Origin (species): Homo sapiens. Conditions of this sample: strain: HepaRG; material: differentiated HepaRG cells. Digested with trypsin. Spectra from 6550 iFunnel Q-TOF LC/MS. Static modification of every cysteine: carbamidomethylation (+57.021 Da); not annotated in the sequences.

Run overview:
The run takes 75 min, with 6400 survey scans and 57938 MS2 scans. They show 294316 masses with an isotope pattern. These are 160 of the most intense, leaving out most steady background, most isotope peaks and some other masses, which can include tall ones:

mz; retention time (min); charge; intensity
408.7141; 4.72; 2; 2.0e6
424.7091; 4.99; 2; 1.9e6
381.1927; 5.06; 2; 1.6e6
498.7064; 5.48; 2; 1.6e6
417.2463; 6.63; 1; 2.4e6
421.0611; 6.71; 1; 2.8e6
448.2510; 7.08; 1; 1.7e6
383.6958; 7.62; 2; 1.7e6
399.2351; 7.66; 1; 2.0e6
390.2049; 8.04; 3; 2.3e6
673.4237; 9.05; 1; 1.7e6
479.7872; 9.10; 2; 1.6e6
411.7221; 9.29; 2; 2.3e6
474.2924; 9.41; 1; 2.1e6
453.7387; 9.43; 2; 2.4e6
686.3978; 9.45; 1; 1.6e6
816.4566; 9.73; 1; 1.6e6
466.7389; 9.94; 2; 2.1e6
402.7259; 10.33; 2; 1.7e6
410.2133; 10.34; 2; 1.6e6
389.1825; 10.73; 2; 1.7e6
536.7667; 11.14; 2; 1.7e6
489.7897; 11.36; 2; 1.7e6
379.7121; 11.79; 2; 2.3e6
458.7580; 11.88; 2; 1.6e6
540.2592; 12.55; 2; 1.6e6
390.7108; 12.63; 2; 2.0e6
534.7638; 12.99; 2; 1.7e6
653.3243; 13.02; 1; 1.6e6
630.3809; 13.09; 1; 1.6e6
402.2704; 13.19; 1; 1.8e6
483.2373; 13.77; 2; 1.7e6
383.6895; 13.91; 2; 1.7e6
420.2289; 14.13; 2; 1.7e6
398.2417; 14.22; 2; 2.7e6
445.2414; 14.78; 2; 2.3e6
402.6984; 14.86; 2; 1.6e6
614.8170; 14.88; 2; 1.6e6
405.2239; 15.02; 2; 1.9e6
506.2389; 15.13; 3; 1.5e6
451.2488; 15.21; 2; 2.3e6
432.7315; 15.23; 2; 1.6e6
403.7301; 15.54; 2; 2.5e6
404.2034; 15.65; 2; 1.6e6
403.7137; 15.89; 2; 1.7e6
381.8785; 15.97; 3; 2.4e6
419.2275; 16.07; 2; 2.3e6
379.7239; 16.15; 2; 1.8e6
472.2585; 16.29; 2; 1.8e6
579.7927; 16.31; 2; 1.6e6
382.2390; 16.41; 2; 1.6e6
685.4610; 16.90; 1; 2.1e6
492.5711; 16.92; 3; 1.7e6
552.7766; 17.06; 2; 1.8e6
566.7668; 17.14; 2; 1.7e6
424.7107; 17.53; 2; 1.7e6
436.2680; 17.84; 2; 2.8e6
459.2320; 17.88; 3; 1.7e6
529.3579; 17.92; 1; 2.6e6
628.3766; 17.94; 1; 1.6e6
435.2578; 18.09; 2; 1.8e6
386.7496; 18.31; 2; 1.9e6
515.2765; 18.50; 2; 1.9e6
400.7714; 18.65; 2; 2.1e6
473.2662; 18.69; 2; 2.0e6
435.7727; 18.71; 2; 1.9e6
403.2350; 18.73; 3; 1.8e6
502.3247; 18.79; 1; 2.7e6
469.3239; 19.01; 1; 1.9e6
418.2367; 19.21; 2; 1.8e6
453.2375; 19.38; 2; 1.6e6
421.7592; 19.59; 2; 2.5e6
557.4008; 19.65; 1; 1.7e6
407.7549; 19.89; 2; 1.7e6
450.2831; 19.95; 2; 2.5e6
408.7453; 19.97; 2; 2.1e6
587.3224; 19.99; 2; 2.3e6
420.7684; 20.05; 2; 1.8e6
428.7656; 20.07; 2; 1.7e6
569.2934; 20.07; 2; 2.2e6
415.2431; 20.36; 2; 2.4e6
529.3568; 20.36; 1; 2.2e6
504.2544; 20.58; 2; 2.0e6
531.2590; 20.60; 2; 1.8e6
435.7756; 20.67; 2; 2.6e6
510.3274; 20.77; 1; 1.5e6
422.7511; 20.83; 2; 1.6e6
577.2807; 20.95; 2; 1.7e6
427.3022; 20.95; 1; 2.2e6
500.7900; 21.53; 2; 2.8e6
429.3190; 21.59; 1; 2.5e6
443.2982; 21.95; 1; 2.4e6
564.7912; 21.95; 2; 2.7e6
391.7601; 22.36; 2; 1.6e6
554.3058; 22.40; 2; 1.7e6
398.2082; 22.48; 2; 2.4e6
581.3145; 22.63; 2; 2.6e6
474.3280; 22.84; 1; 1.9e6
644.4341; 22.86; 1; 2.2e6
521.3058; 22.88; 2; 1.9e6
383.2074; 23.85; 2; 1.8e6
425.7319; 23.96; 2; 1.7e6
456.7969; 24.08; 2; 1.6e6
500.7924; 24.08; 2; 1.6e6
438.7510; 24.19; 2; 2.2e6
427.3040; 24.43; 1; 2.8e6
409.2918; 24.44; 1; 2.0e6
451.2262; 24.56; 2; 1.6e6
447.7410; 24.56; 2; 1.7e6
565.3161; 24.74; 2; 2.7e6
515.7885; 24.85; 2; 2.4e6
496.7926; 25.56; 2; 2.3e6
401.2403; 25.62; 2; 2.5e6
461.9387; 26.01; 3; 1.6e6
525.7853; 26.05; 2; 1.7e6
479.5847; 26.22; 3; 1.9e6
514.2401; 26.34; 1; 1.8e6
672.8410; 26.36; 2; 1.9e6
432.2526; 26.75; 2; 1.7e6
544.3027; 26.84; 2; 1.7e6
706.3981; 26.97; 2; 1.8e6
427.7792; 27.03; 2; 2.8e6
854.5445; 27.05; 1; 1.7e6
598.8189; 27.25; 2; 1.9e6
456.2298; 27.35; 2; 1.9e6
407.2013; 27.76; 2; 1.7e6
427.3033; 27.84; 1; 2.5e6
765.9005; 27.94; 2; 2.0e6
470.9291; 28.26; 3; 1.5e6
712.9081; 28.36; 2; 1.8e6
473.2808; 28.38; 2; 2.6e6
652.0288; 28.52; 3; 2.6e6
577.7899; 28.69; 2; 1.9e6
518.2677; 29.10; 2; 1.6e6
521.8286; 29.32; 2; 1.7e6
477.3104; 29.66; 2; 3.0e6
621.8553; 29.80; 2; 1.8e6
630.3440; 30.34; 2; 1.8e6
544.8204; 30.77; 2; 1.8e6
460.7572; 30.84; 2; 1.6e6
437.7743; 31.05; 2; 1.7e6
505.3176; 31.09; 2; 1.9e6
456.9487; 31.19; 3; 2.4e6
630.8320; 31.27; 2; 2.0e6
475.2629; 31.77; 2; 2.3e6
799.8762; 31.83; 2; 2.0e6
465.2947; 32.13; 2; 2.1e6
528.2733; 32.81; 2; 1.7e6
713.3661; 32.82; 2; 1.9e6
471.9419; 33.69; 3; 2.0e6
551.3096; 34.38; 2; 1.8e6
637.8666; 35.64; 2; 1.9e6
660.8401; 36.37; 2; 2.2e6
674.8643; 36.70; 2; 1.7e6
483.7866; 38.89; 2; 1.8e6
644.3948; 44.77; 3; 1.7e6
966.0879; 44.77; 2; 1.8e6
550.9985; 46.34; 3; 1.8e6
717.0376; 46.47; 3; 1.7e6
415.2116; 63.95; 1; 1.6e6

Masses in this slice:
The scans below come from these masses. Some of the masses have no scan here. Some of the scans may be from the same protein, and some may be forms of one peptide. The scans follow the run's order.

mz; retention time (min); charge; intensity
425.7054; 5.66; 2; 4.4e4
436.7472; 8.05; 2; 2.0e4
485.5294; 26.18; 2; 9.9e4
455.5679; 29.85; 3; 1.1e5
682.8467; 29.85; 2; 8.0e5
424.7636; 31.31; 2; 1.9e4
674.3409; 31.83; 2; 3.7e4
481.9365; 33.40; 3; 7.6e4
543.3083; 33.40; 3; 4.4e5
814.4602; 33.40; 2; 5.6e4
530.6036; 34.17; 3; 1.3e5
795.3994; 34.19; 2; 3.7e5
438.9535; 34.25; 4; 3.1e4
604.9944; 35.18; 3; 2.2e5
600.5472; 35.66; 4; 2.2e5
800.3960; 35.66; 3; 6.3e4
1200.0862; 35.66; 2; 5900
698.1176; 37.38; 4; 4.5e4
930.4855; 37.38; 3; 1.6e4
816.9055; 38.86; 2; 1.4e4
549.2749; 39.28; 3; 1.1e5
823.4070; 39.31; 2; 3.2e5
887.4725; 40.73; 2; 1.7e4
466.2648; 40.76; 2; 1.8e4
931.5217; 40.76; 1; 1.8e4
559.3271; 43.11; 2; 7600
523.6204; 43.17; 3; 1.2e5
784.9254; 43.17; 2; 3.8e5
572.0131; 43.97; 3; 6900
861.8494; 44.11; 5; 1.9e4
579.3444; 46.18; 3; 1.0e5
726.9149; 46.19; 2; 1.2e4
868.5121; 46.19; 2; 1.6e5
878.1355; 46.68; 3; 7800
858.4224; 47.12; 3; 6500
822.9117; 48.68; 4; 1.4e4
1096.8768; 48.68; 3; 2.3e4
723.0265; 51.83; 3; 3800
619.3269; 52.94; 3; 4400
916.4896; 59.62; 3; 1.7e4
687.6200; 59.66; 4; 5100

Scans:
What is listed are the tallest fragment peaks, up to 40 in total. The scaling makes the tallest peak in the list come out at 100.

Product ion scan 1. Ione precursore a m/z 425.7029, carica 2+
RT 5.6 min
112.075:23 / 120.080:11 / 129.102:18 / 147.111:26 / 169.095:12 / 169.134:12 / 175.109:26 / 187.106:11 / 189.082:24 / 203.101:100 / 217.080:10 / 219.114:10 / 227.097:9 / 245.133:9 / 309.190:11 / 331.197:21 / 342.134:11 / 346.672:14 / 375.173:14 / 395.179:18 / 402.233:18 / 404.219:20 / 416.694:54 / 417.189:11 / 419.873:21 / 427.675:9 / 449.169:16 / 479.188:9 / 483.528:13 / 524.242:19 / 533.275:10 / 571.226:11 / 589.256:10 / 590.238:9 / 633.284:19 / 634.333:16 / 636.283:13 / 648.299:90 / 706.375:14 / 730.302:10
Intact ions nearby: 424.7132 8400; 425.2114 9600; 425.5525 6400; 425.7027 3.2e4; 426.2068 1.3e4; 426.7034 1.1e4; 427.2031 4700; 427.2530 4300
What it could be: {"TTDMAPSK": "99%"}
From: Microtubule-associated protein 4 (MAP4, P27816)
Labelled peaks: b2 203.10 | y6 648.30 | p-H2O²⁺ 416.69 | a2 175.11 | y1 147.11 | y3 331.20 | y1-H2O 129.10 | y4 402.23 | b4 449.17 | y7²⁺ 375.17 | int. AP 169.10 | p-NH3²⁺ 417.19 | int. TD 217.08 | y5 533.28

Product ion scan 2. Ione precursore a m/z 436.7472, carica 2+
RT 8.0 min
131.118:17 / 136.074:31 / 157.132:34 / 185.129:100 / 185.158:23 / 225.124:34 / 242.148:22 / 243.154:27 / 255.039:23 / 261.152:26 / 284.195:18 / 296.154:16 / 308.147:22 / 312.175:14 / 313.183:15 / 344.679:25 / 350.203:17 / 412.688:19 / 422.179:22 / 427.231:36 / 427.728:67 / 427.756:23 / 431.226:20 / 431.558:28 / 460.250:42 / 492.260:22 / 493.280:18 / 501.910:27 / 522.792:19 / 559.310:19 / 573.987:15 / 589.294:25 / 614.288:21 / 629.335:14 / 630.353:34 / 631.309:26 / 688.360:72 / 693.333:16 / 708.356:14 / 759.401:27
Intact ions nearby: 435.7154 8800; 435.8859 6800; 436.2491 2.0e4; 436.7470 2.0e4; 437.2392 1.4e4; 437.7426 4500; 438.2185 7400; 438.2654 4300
What it could be: {"IAVEAQNK": "99%"}
From: Nucleoprotein TPR (TPR, P12270)
Labelled peaks: b2 185.13 | y6 688.36 | y4 460.25 | a2 157.13 | y7 759.40 | y2 261.15 | y6²⁺ 344.68 | y5 589.29 | b3 284.20 | b7-H2O 708.36

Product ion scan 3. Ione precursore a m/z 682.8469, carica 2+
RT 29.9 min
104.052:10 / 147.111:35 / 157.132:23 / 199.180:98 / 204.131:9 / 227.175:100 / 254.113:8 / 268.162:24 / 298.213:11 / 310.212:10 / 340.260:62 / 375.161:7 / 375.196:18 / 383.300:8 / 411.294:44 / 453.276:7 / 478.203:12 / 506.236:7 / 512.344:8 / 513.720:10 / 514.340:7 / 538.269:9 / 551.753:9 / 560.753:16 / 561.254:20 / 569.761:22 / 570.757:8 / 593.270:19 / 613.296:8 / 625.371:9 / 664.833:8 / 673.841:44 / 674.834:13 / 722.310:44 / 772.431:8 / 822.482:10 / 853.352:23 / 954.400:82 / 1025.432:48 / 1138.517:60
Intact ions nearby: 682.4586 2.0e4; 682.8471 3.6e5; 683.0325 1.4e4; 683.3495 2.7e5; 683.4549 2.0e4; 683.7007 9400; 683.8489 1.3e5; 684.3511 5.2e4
What it could be: {"LLLATMESMNGGK": "99%"}
From: Aldehyde dehydrogenase 1A1 (ALDH1A1, P00352)
Labelled peaks: b2 227.18 | a2 199.18 | y9 954.40 | b3 340.26 | y11 1138.52 | y10 1025.43 | y7 722.31 | p-H2O²⁺ 673.84 | b4 411.29 | y1 147.11 | y8 853.35 | y11²⁺ 569.76 | y11-NH3²⁺ 561.25 | y6 593.27 | y4 375.20 | y11-H2O²⁺ 560.75 | int. LLA 298.21 | Imm-M 104.05 | b6-H2O 625.37 | y2 204.13 | b5 512.34 | a4 383.30 | b7 772.43 | y5 506.24

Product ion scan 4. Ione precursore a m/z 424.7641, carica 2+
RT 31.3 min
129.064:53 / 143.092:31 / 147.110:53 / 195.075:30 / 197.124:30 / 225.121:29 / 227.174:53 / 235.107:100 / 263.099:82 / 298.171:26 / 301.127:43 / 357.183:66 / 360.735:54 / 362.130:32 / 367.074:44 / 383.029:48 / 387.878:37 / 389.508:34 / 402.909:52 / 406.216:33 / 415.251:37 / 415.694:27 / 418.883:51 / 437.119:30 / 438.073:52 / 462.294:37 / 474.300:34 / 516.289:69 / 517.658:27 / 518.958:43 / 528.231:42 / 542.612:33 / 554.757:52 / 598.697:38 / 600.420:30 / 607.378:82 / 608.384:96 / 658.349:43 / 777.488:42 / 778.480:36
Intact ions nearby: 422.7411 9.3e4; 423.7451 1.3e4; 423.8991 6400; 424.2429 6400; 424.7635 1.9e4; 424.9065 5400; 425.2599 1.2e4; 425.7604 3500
What it could be: not identified

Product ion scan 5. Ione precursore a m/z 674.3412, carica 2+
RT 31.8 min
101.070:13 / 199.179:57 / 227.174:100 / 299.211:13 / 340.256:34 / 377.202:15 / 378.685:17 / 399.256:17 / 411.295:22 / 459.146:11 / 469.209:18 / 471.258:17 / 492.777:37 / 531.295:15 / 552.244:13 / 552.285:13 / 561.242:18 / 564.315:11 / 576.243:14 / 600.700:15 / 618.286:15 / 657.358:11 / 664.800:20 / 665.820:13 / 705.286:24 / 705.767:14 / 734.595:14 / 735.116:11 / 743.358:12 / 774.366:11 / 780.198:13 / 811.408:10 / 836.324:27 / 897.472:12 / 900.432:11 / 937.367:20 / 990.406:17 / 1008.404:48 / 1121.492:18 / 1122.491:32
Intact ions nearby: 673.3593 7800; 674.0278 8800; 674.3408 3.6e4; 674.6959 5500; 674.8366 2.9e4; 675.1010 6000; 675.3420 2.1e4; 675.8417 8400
What it could be: {"LLLATMESMN[-17.0265]GGK": "35%", "other": "65%"}
From: Aldehyde dehydrogenase 1A1 (ALDH1A1, P00352), if the peptide is right
Labelled peaks: b2 227.17 | a2 199.18 | y10 1008.40 | b3 340.26 | y8 836.32 | y7 705.29 | b4 411.30 | y9 937.37 | y11 1121.49 | y11²⁺ 561.24 | y10-H2O 990.41 | int. LLAT 399.26 | y6 576.24 | y11-H2O²⁺ 552.24 | p-NH3²⁺ 665.82

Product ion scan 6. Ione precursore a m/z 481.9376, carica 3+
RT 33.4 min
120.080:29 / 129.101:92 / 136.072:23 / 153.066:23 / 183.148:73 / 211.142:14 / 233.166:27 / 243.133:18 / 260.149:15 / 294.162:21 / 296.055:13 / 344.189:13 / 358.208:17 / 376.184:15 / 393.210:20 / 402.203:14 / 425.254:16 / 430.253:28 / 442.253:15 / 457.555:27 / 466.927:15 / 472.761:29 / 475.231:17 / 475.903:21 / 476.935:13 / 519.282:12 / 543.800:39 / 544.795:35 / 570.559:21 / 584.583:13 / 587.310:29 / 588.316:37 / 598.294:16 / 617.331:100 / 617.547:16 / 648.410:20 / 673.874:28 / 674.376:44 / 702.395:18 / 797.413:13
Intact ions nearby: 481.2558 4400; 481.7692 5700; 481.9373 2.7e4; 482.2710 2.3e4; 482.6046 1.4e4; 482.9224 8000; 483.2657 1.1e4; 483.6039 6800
What it could be: {"PLFGNSLKPDSLR": "50%", "other": "50%"}
From: Aldo-keto reductase family 7 member A3 (AKR7A3, O95154), if the peptide is right
Labelled peaks: y11²⁺ 617.33 | a2 183.15 | y12²⁺ iso1 674.38 | y10²⁺ 543.80 | y5 587.31 | Imm-F 120.08 | y12²⁺ 673.87 | y5²⁺ 294.16 | b3 358.21 | b6-H2O 598.29 | b2 211.14

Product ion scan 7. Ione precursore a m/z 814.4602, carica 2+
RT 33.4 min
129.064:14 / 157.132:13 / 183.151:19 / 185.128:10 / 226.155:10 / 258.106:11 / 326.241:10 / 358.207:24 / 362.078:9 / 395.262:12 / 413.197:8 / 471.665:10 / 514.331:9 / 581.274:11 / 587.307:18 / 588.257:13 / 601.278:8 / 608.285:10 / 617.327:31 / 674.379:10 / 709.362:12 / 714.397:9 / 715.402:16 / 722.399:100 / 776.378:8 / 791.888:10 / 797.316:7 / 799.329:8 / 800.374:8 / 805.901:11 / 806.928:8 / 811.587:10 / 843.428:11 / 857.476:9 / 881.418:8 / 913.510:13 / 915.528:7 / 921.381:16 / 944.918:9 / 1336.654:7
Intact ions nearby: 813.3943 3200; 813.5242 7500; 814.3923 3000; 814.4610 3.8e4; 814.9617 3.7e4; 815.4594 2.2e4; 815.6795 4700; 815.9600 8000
What it could be: {"AIPLFGNSLKPDSLR": "90%"}
From: Aldo-keto reductase family 7 member A3 (AKR7A3, O95154)
Labelled peaks: y13²⁺ 722.40 | y11²⁺ 617.33 | y3-NH3 358.21 | y5 587.31 | y6 715.40 | a2 157.13 | b9 913.51 | b4 395.26 | int. KP 226.16 | b2 185.13 | y8 915.53

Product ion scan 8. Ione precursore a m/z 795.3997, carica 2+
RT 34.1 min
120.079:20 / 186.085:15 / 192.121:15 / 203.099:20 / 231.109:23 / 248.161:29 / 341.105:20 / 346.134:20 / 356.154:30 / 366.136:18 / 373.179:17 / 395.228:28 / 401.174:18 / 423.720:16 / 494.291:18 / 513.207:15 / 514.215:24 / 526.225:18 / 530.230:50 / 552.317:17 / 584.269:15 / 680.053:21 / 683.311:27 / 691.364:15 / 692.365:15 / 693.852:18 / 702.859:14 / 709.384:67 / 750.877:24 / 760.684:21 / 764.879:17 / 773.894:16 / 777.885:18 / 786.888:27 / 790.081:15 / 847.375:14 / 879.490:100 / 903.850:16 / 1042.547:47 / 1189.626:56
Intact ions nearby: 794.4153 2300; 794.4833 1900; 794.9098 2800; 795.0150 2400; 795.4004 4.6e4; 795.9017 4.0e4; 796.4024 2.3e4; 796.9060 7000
What it could be: {"ANNTFYGLSAGVFTK": "99%"}
From: Aldehyde dehydrogenase 1A1 (ALDH1A1, P00352)
Labelled peaks: y9 879.49 | y7 709.38 | y11 1189.63 | b5-H2O 530.23 | y10 1042.55 | y2 248.16 | y3 395.23 | p-NH3²⁺ 786.89 | y14-H2O²⁺ 750.88 | Imm-F 120.08 | y13-H2O²⁺ 693.85 | int. NTFY 526.23 | b4 401.17 | y4 494.29 | a4 373.18 | y7-NH3 692.37 | y7-H2O 691.36 | b2 186.09 | y13²⁺ 702.86

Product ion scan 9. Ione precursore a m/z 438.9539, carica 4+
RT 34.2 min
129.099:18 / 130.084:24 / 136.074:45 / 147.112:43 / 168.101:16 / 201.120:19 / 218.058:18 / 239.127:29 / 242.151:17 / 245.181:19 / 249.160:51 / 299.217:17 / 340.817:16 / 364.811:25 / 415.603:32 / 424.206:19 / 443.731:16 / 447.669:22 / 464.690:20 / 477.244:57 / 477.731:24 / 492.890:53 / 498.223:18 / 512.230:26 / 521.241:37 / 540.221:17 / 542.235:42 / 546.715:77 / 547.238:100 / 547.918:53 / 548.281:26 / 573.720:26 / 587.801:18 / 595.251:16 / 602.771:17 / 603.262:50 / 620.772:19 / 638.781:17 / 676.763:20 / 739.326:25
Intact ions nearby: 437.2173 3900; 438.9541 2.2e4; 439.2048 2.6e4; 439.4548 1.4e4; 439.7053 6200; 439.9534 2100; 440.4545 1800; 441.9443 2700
What it could be: {"LYSNAYLNDLAGCIK with a calcium ion in place of two protons (+37.947 Da); the site is not settled": "40%", "other": "60%"}
From: Aldehyde dehydrogenase 1A1 (ALDH1A1, P00352), if the peptide is right
Labelled peaks: y4 477.24 | a2 249.16 | Imm-Y 136.07 | y1 147.11 | y9²⁺ 521.24 | y4²⁺ 239.13 | y5 548.28 | y9-H2O²⁺ 512.23 | y1-NH3 130.08 | y8²⁺ 464.69 | int. LAG 242.15 | y10²⁺ 602.77

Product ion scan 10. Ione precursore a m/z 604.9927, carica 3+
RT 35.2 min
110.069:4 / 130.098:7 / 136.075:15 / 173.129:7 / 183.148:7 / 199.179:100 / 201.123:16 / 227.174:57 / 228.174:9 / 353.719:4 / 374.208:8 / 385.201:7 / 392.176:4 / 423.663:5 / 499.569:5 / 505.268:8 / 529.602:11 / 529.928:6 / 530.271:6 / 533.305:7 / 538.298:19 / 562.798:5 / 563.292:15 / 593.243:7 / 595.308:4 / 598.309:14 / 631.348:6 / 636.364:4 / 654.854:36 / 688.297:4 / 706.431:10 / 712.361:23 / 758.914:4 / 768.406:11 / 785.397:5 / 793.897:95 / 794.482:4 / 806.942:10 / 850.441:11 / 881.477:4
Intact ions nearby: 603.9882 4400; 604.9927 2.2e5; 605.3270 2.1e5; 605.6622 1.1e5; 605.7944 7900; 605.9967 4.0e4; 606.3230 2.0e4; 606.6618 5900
What it could be: {"LLYDLADQLHAAVGASR": "99%"}
From: Electron transfer flavoprotein subunit alpha, mitochondrial (ETFA, P13804)
Labelled peaks: a2 199.18 | y15²⁺ 793.90 | b2 227.17 | y13²⁺ 654.85 | y14²⁺ 712.36 | Imm-Y 136.08 | y12²⁺ 598.31 | y15³⁺ 529.60 | y16²⁺ 850.44 | y8 768.41 | b4 505.27 | y7 631.35 | y11²⁺ 562.80 | y15-NH3²⁺ 785.40 | Imm-H 110.07

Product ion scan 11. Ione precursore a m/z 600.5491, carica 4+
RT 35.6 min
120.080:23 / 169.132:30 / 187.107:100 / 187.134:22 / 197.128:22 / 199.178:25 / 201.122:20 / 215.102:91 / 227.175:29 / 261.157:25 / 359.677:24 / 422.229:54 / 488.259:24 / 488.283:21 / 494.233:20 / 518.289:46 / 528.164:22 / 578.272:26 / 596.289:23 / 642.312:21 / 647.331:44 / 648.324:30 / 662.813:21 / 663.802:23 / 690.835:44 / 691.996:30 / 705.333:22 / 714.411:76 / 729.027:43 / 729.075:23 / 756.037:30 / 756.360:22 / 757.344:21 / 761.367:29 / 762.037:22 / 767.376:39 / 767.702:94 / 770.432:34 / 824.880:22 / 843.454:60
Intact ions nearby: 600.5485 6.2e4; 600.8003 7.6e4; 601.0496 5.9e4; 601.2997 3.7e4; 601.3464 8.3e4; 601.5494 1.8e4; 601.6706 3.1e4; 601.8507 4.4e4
What it could be: {"VDLFYLHMPDHSTPVEETLR": "90%"}
From: Aldo-keto reductase family 7 member A3 (AKR7A3, O95154)
Labelled peaks: a2 187.11 | b2 215.10 | y7 843.45 | y7²⁺ 422.23 | y4 518.29 | y5 647.33 | y12²⁺ 690.84 | y18³⁺ 729.03 | y19³⁺ 767.38 | int. PV-CO 169.13 | int. LF 261.16 | Imm-F 120.08 | p-NH3⁴⁺ 596.29 | y14²⁺ 824.88 | y13²⁺ 756.36 | int. PV 197.13 | y11²⁺ 642.31

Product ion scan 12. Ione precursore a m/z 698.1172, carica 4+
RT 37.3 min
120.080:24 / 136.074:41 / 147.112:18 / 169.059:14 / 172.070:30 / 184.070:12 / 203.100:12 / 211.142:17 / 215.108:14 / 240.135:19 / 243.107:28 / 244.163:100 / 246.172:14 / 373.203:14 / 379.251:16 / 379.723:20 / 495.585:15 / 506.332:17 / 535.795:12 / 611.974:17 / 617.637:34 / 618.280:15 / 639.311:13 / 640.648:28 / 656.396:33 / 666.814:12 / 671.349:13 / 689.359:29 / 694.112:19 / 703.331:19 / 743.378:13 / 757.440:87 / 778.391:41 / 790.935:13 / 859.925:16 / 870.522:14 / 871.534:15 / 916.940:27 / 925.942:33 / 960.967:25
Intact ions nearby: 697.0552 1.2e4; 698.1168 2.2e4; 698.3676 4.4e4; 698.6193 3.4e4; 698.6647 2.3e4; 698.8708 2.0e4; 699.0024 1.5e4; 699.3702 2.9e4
What it could be: {"IQFHNVKPEYLDAYNSLTEAVLPK": "90%"}
From: Protein NipSnap homolog 1 (NIPSNAP1, Q9BPW8)
Labelled peaks: y2 244.16 | y7 757.44 | b13²⁺ 778.39 | Imm-Y 136.07 | y6 656.40 | b16³⁺ 640.65 | b15²⁺ 916.94 | Imm-F 120.08 | y1 147.11 | int. LP 211.14 | b14²⁺ 859.93 | b12³⁺ 495.59 | y8 870.52

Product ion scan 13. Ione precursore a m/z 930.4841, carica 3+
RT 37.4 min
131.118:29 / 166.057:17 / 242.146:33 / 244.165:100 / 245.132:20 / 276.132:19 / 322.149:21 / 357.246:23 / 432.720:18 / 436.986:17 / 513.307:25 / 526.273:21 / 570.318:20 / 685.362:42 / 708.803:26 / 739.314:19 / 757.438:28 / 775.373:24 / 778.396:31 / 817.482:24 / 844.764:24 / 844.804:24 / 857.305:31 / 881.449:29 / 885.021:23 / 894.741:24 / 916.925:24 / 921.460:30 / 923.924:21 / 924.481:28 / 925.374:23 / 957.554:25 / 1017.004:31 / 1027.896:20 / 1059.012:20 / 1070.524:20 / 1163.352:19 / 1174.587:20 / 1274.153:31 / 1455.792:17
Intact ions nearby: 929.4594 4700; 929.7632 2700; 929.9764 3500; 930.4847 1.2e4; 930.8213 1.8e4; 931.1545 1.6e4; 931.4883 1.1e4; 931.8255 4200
Same neutral mass as scan 12, at another charge and at about the same time. The peaks in common include that scan's b13²⁺, y2 and y7.
What it could be: {"IQFHNVKPEYLDAYNSLTEAVLPK": "90%"}
From: Protein NipSnap homolog 1 (NIPSNAP1, Q9BPW8)
Labelled peaks: y2 244.17 | b11²⁺ 685.36 | b2 242.15 | b17²⁺ 1017.00 | b13²⁺ 778.40 | y7 757.44 | p-H2O³⁺ 924.48 | y9 957.55 | y3 357.25 | b4 526.27 | b18-NH3²⁺ 1059.01

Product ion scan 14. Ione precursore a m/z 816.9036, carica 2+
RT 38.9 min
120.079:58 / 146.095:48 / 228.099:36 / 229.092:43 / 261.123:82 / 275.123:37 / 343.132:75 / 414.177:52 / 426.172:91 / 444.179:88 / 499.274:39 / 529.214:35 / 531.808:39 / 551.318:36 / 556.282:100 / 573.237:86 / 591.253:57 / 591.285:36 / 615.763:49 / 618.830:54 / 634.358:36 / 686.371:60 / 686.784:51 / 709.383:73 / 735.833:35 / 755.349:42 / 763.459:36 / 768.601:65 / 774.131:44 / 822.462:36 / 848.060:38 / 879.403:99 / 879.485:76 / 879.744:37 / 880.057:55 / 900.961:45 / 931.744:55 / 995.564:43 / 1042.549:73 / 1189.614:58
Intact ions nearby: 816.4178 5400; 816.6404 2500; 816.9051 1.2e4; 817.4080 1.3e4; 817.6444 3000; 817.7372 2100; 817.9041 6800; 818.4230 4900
Relative to scan 8, this peptide measures about 43.01 Da heavier. Recurring here: that scan's y7, y9, y10 and y11. Shifted by that mass: scan 8's b2 to 229.09, b4 to 444.18.
What it could be: {"[+43.0058]-ANNTFYGLSAGVFTK": "90%"}
From: Aldehyde dehydrogenase 1A1 (ALDH1A1, P00352)
Labelled peaks: b4-H2O 426.17 | b4 444.18 | b5-H2O 573.24 | y9 879.49 | b3 343.13 | y10 1042.55 | y7 709.38 | y11 1189.61 | Imm-F 120.08 | b5 591.25 | b2 229.09 | y5 551.32 | y8 822.46

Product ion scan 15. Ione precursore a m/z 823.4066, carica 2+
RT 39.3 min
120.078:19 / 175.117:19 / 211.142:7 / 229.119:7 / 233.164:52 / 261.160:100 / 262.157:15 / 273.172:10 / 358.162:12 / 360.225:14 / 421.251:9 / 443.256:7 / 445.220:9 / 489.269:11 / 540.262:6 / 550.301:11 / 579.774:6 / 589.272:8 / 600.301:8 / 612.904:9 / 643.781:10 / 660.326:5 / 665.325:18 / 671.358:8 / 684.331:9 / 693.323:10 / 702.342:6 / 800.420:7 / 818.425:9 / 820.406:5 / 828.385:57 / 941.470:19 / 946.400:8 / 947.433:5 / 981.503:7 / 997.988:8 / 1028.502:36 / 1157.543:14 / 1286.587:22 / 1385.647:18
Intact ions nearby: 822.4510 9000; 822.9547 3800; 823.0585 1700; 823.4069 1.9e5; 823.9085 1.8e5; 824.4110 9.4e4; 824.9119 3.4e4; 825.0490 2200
What it could be: {"IFVEESIYDEFVR": "99%"}
From: Aldehyde dehydrogenase 1A1 (ALDH1A1, P00352)
Labelled peaks: b2 261.16 | y6 828.39 | a2 233.16 | y8 1028.50 | y10 1286.59 | Imm-F 120.08 | y1 175.12 | y7 941.47 | y5 665.33 | y11 1385.65 | b3 360.23 | y9 1157.54 | int. VEE 358.16 | y4 550.30 | b4 489.27 | y11²⁺ 693.32 | y3 421.25 | y11-H2O²⁺ 684.33 | b7 818.43 | b5-H2O 600.30 | b8 981.50 | int. VE 229.12 | b7-H2O 800.42

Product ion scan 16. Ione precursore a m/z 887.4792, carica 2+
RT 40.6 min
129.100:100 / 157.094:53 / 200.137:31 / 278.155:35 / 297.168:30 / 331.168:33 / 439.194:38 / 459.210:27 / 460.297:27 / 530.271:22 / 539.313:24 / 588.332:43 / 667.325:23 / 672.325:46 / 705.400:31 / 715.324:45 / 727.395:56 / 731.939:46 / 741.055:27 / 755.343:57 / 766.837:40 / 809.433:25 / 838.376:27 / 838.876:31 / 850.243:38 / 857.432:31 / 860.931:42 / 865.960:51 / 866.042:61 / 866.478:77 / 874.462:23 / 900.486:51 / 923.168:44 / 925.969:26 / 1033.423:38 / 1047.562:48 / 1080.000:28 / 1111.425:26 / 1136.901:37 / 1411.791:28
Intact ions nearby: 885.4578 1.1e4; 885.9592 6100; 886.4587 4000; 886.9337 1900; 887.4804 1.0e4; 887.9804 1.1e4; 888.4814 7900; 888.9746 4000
What it could be: {"[+43.0058]-IAKEEIFGPVQQIMK": "35%", "other": "65%"}
From: Aldehyde dehydrogenase 1A1 (ALDH1A1, P00352), if the peptide is right
Labelled peaks: a1 129.10 | b6 727.40 | b1 157.09 | y8 900.49 | y9 1047.56 | y2 278.16 | a2 200.14 | b7-NH3 857.43 | y14²⁺ 809.43 | b7 874.46

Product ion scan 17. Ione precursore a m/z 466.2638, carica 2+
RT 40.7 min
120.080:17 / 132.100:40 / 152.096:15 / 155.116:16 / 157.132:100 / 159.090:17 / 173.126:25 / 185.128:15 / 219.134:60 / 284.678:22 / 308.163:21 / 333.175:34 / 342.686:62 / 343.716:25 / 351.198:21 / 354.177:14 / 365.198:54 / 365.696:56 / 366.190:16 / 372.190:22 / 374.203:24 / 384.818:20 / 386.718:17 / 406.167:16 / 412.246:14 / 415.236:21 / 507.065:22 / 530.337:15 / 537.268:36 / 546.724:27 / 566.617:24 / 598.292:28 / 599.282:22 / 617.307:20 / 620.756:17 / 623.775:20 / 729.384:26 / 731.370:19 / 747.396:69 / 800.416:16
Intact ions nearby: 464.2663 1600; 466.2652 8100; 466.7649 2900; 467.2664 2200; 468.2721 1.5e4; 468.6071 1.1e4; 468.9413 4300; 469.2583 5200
What it could be: {"AIPLFGNSL": "98%"}
From: Aldo-keto reductase family 7 member A3 (AKR7A3, O95154)
Labelled peaks: a2 157.13 | y7 747.40 | y2 219.13 | y1 132.10 | y5 537.27 | y3 333.18 | y7-H2O 729.38 | y4-H2O 372.19 | Imm-F 120.08 | int. FGNS 406.17 | b8 800.42 | b2 185.13

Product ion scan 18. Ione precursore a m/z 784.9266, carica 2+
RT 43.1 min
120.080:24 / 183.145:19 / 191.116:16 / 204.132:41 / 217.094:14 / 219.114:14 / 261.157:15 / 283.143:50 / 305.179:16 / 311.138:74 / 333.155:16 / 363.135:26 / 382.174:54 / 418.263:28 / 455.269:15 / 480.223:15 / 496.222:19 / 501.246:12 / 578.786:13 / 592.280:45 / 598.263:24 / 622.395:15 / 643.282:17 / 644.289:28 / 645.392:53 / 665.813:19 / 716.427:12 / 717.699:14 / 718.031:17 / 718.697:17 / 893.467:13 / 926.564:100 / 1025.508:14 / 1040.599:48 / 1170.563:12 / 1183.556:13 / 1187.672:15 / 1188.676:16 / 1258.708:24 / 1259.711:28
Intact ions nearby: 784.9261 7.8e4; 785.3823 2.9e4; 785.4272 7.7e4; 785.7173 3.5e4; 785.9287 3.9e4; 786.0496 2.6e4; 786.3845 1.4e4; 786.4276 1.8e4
What it could be: {"FYAFNPLAGGLLTGK": "99%"}
From: Aldo-keto reductase family 7 member A3 (AKR7A3, O95154)
Labelled peaks: y10 926.56 | b2 311.14 | b3 382.17 | y7 645.39 | a2 283.14 | y11 1040.60 | y2 204.13 | y13 iso1 1259.71 | y4 418.26 | Imm-F 120.08 | y13 1258.71 | b5 643.28 | int. AFN 333.16 | y3 305.18 | y12 iso1 1188.68 | y10-NH3²⁺ 455.27 | y12 1187.67 | y8 716.43

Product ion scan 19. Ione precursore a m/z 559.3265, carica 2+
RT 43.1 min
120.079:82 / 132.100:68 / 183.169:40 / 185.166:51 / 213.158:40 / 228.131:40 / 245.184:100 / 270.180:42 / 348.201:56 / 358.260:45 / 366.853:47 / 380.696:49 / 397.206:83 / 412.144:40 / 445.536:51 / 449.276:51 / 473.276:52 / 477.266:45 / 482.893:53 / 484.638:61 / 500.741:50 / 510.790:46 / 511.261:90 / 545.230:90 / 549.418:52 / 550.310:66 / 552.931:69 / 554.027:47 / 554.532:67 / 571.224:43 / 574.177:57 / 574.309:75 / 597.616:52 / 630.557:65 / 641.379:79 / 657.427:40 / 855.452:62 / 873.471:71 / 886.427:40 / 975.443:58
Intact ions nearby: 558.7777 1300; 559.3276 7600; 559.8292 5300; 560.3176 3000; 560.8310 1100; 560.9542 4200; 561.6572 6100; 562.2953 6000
What it could be: {"IVTYPGELLL": "65%", "other": "35%"}
From: Costars family protein ABRACL (ABRACL, Q9P1F3), if the peptide is right
Labelled peaks: y2 245.18 | int. PGEL 397.21 | y6 641.38 | b8 873.47 | y1 132.10 | b8-H2O 855.45 | a2 185.17 | b4 477.27 | b2 213.16

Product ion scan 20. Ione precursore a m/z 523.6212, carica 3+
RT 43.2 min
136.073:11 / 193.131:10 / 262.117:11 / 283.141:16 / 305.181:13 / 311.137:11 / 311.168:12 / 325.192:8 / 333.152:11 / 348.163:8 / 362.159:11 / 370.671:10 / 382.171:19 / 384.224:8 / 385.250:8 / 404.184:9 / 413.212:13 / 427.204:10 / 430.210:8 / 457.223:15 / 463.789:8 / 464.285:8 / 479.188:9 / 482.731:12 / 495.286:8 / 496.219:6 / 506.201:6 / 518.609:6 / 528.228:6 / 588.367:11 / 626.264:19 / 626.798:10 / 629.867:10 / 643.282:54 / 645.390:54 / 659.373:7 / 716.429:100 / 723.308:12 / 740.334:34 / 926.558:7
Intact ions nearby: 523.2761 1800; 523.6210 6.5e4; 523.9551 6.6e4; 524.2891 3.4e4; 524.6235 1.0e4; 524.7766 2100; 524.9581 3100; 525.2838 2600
The same neutral mass as scan 18, at another charge and at about the same time. Recurring here: scan 18's b2, b3, b5, y3, y7, y8 and y10.
What it could be: {"FYAFNPLAGGLLTGK": "99%"}
From: Aldo-keto reductase family 7 member A3 (AKR7A3, O95154)
Labelled peaks: y8 716.43 | y7 645.39 | b5 643.28 | b6 740.33 | b3 382.17 | b5-NH3 626.26 | a2 283.14 | y3 305.18 | b6-NH3 723.31 | Imm-Y 136.07 | int. FN 262.12 | b2 311.14 | y6 588.37 | int. AFN 333.15 | y13²⁺ 629.87 | y10²⁺ 463.79 | y10 926.56 | int. YAFN 496.22

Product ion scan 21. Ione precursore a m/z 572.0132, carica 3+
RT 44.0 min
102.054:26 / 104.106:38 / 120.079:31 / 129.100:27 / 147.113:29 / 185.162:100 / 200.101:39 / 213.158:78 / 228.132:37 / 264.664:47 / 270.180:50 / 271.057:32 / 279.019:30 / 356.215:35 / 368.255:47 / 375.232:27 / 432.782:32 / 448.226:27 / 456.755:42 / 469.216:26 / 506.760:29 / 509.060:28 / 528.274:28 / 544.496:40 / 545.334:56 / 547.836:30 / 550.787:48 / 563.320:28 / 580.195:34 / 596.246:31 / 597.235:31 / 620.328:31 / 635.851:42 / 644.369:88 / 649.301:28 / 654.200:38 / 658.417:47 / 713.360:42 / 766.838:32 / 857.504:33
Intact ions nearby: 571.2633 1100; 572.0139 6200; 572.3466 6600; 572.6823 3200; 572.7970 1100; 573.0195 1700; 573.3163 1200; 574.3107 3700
What it could be: {"LVTLPVSFAQLK[+43.0058]NLK": "35%", "other": "65%"}
From: Leucine-rich repeat-containing protein 59 (LRRC59, Q96AG4), if the peptide is right
Labelled peaks: a2 185.16 | y11²⁺ 644.37 | b2 213.16 | y4 545.33 | y5 658.42 | y11-NH3²⁺ 635.85 | b8 857.50 | Imm-F 120.08 | y1 147.11 | y1-H2O 129.10

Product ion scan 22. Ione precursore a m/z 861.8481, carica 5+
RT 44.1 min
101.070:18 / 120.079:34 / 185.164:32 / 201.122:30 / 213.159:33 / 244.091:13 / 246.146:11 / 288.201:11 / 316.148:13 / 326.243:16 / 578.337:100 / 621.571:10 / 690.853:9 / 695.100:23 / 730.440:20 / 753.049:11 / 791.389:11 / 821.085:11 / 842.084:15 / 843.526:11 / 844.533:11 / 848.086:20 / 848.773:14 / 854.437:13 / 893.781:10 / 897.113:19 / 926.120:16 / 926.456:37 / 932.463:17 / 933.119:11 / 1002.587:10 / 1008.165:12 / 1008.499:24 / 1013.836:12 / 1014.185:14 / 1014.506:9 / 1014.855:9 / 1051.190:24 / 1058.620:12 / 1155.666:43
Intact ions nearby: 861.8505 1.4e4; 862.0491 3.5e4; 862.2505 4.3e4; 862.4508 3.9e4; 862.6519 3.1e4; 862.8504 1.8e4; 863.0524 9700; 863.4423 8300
What it could be: {"VLLALFCHEPCRPLHQLATDSTFSLDQPGGTLDLTLIR": "60%", "other": "40%"}
From: Transcription intermediary factor 1-beta (TRIM28, Q13263), if the peptide is right
Labelled peaks: y11²⁺ 578.34 | y11 1155.67 | Imm-F 120.08 | b2 213.16 | a2 185.16 | int. SL 201.12 | b26³⁺ iso1 1008.50 | y6 730.44 | Imm-Q 101.07 | b3 326.24 | int. DQ 244.09 | int. SLD 316.15 | y10 1058.62 | b26³⁺ 1008.17 | y2 288.20 | y7 iso1 844.53 | y7 843.53

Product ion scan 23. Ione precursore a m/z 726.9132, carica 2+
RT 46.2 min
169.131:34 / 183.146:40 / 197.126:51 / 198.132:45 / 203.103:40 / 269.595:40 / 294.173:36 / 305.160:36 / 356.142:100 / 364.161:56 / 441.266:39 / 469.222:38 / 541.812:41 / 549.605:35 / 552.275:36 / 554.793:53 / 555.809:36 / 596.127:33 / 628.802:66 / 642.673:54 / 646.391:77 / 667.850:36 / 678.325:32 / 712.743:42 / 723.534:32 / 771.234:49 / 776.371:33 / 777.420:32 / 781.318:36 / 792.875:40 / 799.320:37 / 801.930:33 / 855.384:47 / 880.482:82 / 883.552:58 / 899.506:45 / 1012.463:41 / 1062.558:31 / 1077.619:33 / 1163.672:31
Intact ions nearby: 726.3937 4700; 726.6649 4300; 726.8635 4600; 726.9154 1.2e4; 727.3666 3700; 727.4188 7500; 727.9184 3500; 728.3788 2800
What it could be: {"PEELTPLILATQK": "25%", "other": "75%"}
From: Electron transfer flavoprotein subunit alpha, mitochondrial (ETFA, P13804), if the peptide is right
Labelled peaks: b3 356.14 | y8 883.55 | b4 469.22 | b5-H2O 552.28 | b10 1077.62

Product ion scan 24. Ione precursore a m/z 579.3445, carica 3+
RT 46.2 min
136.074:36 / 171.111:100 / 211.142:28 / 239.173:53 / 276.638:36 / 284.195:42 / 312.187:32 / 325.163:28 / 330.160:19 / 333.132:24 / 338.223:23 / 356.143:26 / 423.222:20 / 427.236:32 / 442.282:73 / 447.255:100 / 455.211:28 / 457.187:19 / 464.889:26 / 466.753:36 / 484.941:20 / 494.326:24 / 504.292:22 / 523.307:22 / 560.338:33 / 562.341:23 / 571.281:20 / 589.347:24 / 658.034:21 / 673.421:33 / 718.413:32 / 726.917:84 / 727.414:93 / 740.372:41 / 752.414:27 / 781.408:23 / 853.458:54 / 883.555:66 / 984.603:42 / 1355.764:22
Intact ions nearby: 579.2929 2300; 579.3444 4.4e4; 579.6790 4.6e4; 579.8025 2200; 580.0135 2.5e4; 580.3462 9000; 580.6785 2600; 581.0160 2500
What it could be: {"GLLPEELTPLILATQK": "99%"}
From: Electron transfer flavoprotein subunit alpha, mitochondrial (ETFA, P13804)
Labelled peaks: b2 171.11 | y4 447.26 | y13²⁺ iso1 727.41 | y13²⁺ 726.92 | y8²⁺ 442.28 | y8 883.56 | b8 853.46 | y9 984.60 | b3 284.20 | y5 560.34 | y6 673.42 | int. LP 211.14 | b7 752.41 | int. PEE 356.14 | y12 1355.76

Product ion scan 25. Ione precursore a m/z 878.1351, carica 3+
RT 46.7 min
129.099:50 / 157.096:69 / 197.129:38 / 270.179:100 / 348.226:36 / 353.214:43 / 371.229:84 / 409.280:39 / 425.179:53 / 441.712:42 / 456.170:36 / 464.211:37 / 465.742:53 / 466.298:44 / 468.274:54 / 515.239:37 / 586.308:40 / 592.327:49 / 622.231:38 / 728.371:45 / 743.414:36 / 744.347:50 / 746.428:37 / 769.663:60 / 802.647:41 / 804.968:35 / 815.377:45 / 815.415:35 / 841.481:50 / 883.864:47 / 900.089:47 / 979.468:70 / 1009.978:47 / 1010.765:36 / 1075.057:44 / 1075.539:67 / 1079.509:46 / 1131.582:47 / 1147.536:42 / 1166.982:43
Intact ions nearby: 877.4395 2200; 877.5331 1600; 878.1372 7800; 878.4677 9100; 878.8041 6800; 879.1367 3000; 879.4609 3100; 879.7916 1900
What it could be: {"[+43.0058]-IITITGTQDQIQNAQYLLQNSVK": "30%", "other": "70%"}
From: Heterogeneous nuclear ribonucleoprotein K (HNRNPK, P61978), if the peptide is right
Labelled peaks: b2 270.18 | b3 371.23 | b1 157.10 | y20²⁺ 1131.58 | b4-H2O 466.30 | y19²⁺ 1075.06 | b3-H2O 353.21

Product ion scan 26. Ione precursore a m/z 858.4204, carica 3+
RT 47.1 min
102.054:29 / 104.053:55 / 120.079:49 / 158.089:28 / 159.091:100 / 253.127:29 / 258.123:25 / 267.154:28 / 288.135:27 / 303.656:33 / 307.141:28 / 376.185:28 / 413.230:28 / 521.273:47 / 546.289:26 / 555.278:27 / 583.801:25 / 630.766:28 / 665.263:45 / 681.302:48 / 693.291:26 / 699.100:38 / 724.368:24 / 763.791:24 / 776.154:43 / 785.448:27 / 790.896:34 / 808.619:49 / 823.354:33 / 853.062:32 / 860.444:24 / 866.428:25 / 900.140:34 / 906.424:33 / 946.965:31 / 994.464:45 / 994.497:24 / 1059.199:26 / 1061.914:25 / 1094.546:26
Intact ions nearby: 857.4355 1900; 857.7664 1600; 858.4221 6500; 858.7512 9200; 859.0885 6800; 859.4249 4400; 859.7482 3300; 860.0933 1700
What it could be: {"FVELGLSNYAAWEVAEICTLCK": "90%"}
From: Aldo-keto reductase family 7 member A3 (AKR7A3, O95154) (or a close relative)
Labelled peaks: Imm-W 159.09 | Imm-F 120.08 | y5 681.30 | y4 521.27 | y8 994.46 | Imm-E 102.05 | b3 376.19 | y2 307.14 | b10 1094.55 | b5 546.29 | b8 860.44

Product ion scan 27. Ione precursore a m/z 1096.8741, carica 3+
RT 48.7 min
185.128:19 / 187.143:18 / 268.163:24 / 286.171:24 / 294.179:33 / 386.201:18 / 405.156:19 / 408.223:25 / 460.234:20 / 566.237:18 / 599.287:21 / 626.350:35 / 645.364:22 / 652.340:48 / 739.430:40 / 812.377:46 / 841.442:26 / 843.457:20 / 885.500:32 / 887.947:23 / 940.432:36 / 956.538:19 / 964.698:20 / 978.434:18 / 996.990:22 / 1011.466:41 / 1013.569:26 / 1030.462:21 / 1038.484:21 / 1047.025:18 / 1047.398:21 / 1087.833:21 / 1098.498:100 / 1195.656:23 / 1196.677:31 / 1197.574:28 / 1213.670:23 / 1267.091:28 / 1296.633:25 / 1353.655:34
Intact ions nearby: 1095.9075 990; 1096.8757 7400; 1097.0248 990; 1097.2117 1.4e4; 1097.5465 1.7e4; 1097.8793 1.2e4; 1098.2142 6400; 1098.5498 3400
What it could be: {"AITISSALQAGTVWVNCYGVVSAQCPFGGFK": "99%"}
From: Aldehyde dehydrogenase 1A1 (ALDH1A1, P00352)
Labelled peaks: y10 1098.50 | y6 652.34 | y7 812.38 | y9 1011.47 | b8-H2O 739.43 | y8 940.43 | b7-H2O 626.35 | y13 1353.66 | y2 294.18 | b9 885.50 | y11 1197.57 | b11 1013.57 | y4 408.22 | y12 1296.63 | b3 286.17 | b3-H2O 268.16 | b13-H2O 1195.66 | b13 1213.67 | y18²⁺ 1038.48 | y11²⁺ 599.29 | b2 185.13 | b10 956.54 | int. CPF 405.16 | int. VSAQ 386.20

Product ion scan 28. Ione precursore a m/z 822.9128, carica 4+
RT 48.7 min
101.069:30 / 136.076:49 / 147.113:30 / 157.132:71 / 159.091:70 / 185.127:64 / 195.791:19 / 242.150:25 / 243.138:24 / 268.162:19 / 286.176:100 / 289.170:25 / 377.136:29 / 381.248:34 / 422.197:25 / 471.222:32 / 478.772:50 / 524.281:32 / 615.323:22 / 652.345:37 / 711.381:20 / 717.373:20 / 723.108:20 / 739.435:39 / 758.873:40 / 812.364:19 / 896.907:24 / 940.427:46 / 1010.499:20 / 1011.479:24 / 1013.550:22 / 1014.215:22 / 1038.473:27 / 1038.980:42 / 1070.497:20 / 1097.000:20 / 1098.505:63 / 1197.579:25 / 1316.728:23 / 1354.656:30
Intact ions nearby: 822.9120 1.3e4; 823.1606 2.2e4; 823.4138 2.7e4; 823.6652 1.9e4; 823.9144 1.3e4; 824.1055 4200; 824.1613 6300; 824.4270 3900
Same neutral mass as scan 27, at another charge and at about the same time. The peaks in common include scan 27's b11, y6, y7, y8, y9, y10, y11 and y18²⁺.
What it could be: {"AITISSALQAGTVWVNCYGVVSAQCPFGGFK": "90%"}
From: Aldehyde dehydrogenase 1A1 (ALDH1A1, P00352)
Labelled peaks: b3 286.18 | a2 157.13 | Imm-W 159.09 | b2 185.13 | y10 1098.51 | Imm-Y 136.08 | y8 940.43 | y18²⁺ iso1 1038.98 | y14²⁺ 758.87 | b8-H2O 739.44 | y6 652.35 | b4-H2O 381.25 | y1 147.11 | y18²⁺ 1038.47 | int. LQ 242.15 | y11 1197.58 | y9 1011.48 | b11 1013.55 | y7 812.36 | b3-H2O 268.16

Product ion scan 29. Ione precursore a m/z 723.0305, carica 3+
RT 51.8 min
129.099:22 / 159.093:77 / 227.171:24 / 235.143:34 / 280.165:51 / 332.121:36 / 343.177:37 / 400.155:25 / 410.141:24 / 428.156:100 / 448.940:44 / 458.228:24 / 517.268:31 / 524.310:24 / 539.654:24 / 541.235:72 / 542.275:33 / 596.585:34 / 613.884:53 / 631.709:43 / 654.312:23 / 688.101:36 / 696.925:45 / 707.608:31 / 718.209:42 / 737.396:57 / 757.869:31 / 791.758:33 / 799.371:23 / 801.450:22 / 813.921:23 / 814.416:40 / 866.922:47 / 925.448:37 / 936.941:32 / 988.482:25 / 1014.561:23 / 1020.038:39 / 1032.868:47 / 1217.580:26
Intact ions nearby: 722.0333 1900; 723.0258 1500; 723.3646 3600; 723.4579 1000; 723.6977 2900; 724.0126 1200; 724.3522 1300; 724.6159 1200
What it could be: {"SN[-17.0265]GWILPTVYQGMYNAITR": "35%", "other": "65%"}
From: Aldo-keto reductase family 7 member A3 (AKR7A3, O95154), if the peptide is right
Labelled peaks: b4 428.16 | Imm-W 159.09 | b5 541.24 | y6 737.40 | y14²⁺ iso1 814.42 | y8 925.45 | b4-H2O 410.14 | b6 654.31 | y14²⁺ 813.92

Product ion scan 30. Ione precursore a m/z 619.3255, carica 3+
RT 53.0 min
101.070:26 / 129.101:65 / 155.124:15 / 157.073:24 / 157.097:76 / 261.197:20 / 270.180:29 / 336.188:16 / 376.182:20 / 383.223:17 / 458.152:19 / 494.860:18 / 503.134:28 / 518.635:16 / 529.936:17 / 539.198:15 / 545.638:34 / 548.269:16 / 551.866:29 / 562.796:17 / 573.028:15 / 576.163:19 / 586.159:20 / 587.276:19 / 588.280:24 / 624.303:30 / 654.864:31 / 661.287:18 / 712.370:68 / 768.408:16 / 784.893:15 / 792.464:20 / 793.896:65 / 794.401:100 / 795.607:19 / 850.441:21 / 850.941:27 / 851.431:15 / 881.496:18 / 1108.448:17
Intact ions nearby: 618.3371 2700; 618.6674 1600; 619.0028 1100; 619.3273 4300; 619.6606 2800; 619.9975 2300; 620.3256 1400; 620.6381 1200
What it could be: {"[+43.0058]-LLYDLADQLHAAVGASR": "40%", "other": "60%"}
From: Electron transfer flavoprotein subunit alpha, mitochondrial (ETFA, P13804), if the peptide is right
Labelled peaks: y15²⁺ iso1 794.40 | b1 157.10 | y14²⁺ 712.37 | a1 129.10 | y15²⁺ 793.90 | y13²⁺ 654.86 | b2 270.18 | y16²⁺ iso1 850.94 | Imm-Q 101.07 | y16²⁺ 850.44 | y9 881.50 | y11²⁺ 562.80 | y8 768.41 | b4 548.27 | y15-H2O²⁺ 784.89

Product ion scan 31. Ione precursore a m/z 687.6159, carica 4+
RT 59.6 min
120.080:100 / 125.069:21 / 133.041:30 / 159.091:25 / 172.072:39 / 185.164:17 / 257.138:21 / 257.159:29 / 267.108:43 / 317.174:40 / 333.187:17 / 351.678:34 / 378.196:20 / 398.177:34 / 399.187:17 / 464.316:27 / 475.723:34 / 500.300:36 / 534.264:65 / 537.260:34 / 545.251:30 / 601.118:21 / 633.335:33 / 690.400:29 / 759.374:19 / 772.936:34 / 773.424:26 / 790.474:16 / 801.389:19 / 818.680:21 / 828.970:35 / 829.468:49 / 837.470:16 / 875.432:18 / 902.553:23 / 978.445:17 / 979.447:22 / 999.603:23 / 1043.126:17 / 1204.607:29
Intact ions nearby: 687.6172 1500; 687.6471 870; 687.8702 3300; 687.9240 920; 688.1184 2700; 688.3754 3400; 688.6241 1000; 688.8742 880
What it could be: {"HEPIGVCGQIIPWNFPLVMLIWK": "99%"}
From: Aldehyde dehydrogenase 1A1 (ALDH1A1, P00352)
Labelled peaks: Imm-F 120.08 | b5 534.26 | y13²⁺ iso1 829.47 | b2 267.11 | b6²⁺ 317.17 | y8²⁺ 500.30 | y13²⁺ 828.97 | b10-H2O²⁺ 537.26 | b6 633.34 | Imm-C(cam) 133.04 | int. PWNF 545.25 | y5 690.40 | b11 1204.61 | Imm-W 159.09 | y7 902.55 | y8 999.60 | b14²⁺ 801.39 | b9 978.45 | y2 333.19

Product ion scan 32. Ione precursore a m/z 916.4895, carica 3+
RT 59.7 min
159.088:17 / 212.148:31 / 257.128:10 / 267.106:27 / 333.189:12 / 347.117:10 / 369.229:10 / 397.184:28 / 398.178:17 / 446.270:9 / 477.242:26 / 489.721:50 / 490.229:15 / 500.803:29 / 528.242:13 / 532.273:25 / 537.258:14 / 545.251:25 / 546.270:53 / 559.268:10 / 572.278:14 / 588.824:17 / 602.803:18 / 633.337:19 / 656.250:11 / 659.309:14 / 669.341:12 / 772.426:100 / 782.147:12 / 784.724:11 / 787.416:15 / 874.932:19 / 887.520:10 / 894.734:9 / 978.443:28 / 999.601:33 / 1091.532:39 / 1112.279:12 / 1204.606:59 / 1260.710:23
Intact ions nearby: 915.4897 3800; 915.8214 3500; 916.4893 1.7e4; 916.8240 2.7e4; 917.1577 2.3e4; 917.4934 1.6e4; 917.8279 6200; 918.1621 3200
The same neutral mass as scan 31, at another charge and at about the same time. Shared peaks include that scan's b2, b6, b9, b11, y2 and y8.
What it could be: {"HEPIGVCGQIIPWNFPLVMLIWK": "99%"}
From: Aldehyde dehydrogenase 1A1 (ALDH1A1, P00352)
Labelled peaks: y12²⁺ 772.43 | b11 1204.61 | b10²⁺ 546.27 | b9²⁺ 489.72 | b10 1091.53 | y8 999.60 | b7²⁺ 397.18 | b9 978.44 | b2 267.11 | b4 477.24 | int. PWNF 545.25 | y10 1260.71 | b6 633.34 | b15²⁺ 874.93 | b11²⁺ 602.80 | int. PWN 398.18 | Imm-W 159.09 | b10-H2O²⁺ 537.26 | y2 333.19 | y3 446.27

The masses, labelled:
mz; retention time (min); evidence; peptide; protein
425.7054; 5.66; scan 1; TTDMAPSK; MAP4
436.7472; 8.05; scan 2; IAVEAQNK; TPR
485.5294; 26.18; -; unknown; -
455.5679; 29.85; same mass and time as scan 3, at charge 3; LLLATMESMNGGK; ALDH1A1
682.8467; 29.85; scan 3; LLLATMESMNGGK; ALDH1A1
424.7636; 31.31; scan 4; unknown; -
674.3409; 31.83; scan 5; LLLATMESMN[-17.0265]GGK (only a guess); ALDH1A1, if the peptide is right
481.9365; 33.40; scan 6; PLFGNSLKPDSLR (only a guess); AKR7A3, if the peptide is right
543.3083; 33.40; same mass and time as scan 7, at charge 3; AIPLFGNSLKPDSLR; AKR7A3
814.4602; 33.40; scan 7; AIPLFGNSLKPDSLR; AKR7A3
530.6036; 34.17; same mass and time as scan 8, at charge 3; ANNTFYGLSAGVFTK; ALDH1A1
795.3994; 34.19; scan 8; ANNTFYGLSAGVFTK; ALDH1A1
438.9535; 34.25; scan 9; LYSNAYLNDLAGCIK with a calcium ion in place of two protons (+37.947 Da) (unlocalised) (only a guess); ALDH1A1, if the peptide is right
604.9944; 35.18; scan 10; LLYDLADQLHAAVGASR; ETFA
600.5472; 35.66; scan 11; VDLFYLHMPDHSTPVEETLR; AKR7A3
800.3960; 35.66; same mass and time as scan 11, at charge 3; VDLFYLHMPDHSTPVEETLR; AKR7A3
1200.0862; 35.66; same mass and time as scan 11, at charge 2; VDLFYLHMPDHSTPVEETLR; AKR7A3
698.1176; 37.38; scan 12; IQFHNVKPEYLDAYNSLTEAVLPK; NIPSNAP1
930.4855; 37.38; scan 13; IQFHNVKPEYLDAYNSLTEAVLPK; NIPSNAP1
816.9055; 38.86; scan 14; [+43.0058]-ANNTFYGLSAGVFTK; ALDH1A1
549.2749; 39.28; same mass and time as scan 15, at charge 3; IFVEESIYDEFVR; ALDH1A1
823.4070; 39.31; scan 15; IFVEESIYDEFVR; ALDH1A1
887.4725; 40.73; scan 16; [+43.0058]-IAKEEIFGPVQQIMK (only a guess); ALDH1A1, if the peptide is right
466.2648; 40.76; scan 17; AIPLFGNSL; AKR7A3
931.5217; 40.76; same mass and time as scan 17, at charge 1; AIPLFGNSL; AKR7A3
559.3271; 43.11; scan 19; IVTYPGELLL (uncertain); ABRACL, if the peptide is right
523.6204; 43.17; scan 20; FYAFNPLAGGLLTGK; AKR7A3
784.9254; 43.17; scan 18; FYAFNPLAGGLLTGK; AKR7A3
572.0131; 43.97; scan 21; LVTLPVSFAQLK[+43.0058]NLK (only a guess); LRRC59, if the peptide is right
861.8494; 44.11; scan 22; VLLALFCHEPCRPLHQLATDSTFSLDQPGGTLDLTLIR (uncertain); TRIM28, if the peptide is right
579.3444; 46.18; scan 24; GLLPEELTPLILATQK; ETFA
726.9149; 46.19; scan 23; PEELTPLILATQK (only a guess); ETFA, if the peptide is right
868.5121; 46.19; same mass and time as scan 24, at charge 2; GLLPEELTPLILATQK; ETFA
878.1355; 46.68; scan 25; [+43.0058]-IITITGTQDQIQNAQYLLQNSVK (only a guess); HNRNPK, if the peptide is right
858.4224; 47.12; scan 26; FVELGLSNYAAWEVAEICTLCK; AKR7A3 (or a close relative)
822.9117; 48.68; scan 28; AITISSALQAGTVWVNCYGVVSAQCPFGGFK; ALDH1A1
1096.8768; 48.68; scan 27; AITISSALQAGTVWVNCYGVVSAQCPFGGFK; ALDH1A1
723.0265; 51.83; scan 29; SN[-17.0265]GWILPTVYQGMYNAITR (only a guess); AKR7A3, if the peptide is right
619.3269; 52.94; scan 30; [+43.0058]-LLYDLADQLHAAVGASR (only a guess); ETFA, if the peptide is right
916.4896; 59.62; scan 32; HEPIGVCGQIIPWNFPLVMLIWK; ALDH1A1
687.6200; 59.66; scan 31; HEPIGVCGQIIPWNFPLVMLIWK; ALDH1A1

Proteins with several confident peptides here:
- Scans 3, 8, 14, 15, 27, 28, 31 and 32: 5 peptides of Aldehyde dehydrogenase 1A1 (ALDH1A1, P00352). These scans cover residues 101-113, 157-179, 309-321, 421-435 and 440-470 of its 501 residues. Scans 5, 9 and 16 may belong here too.
- Scans 7, 11, 17, 18, 20 and 26: 5 peptides of Aldo-keto reductase family 7 member A3 (AKR7A3, O95154). These scans cover residues 78-92, 107-126, 137-158 and 194-208 of its 331 residues. 1 of the peptides could also come from a close relative. Scans 6 and 29 may belong here too.
- Scans 10 and 24: 2 peptides of Electron transfer flavoprotein subunit alpha, mitochondrial (ETFA, P13804). These scans cover residues 86-101 and 233-249 of its 333 residues. Scans 23 and 30 may belong here too.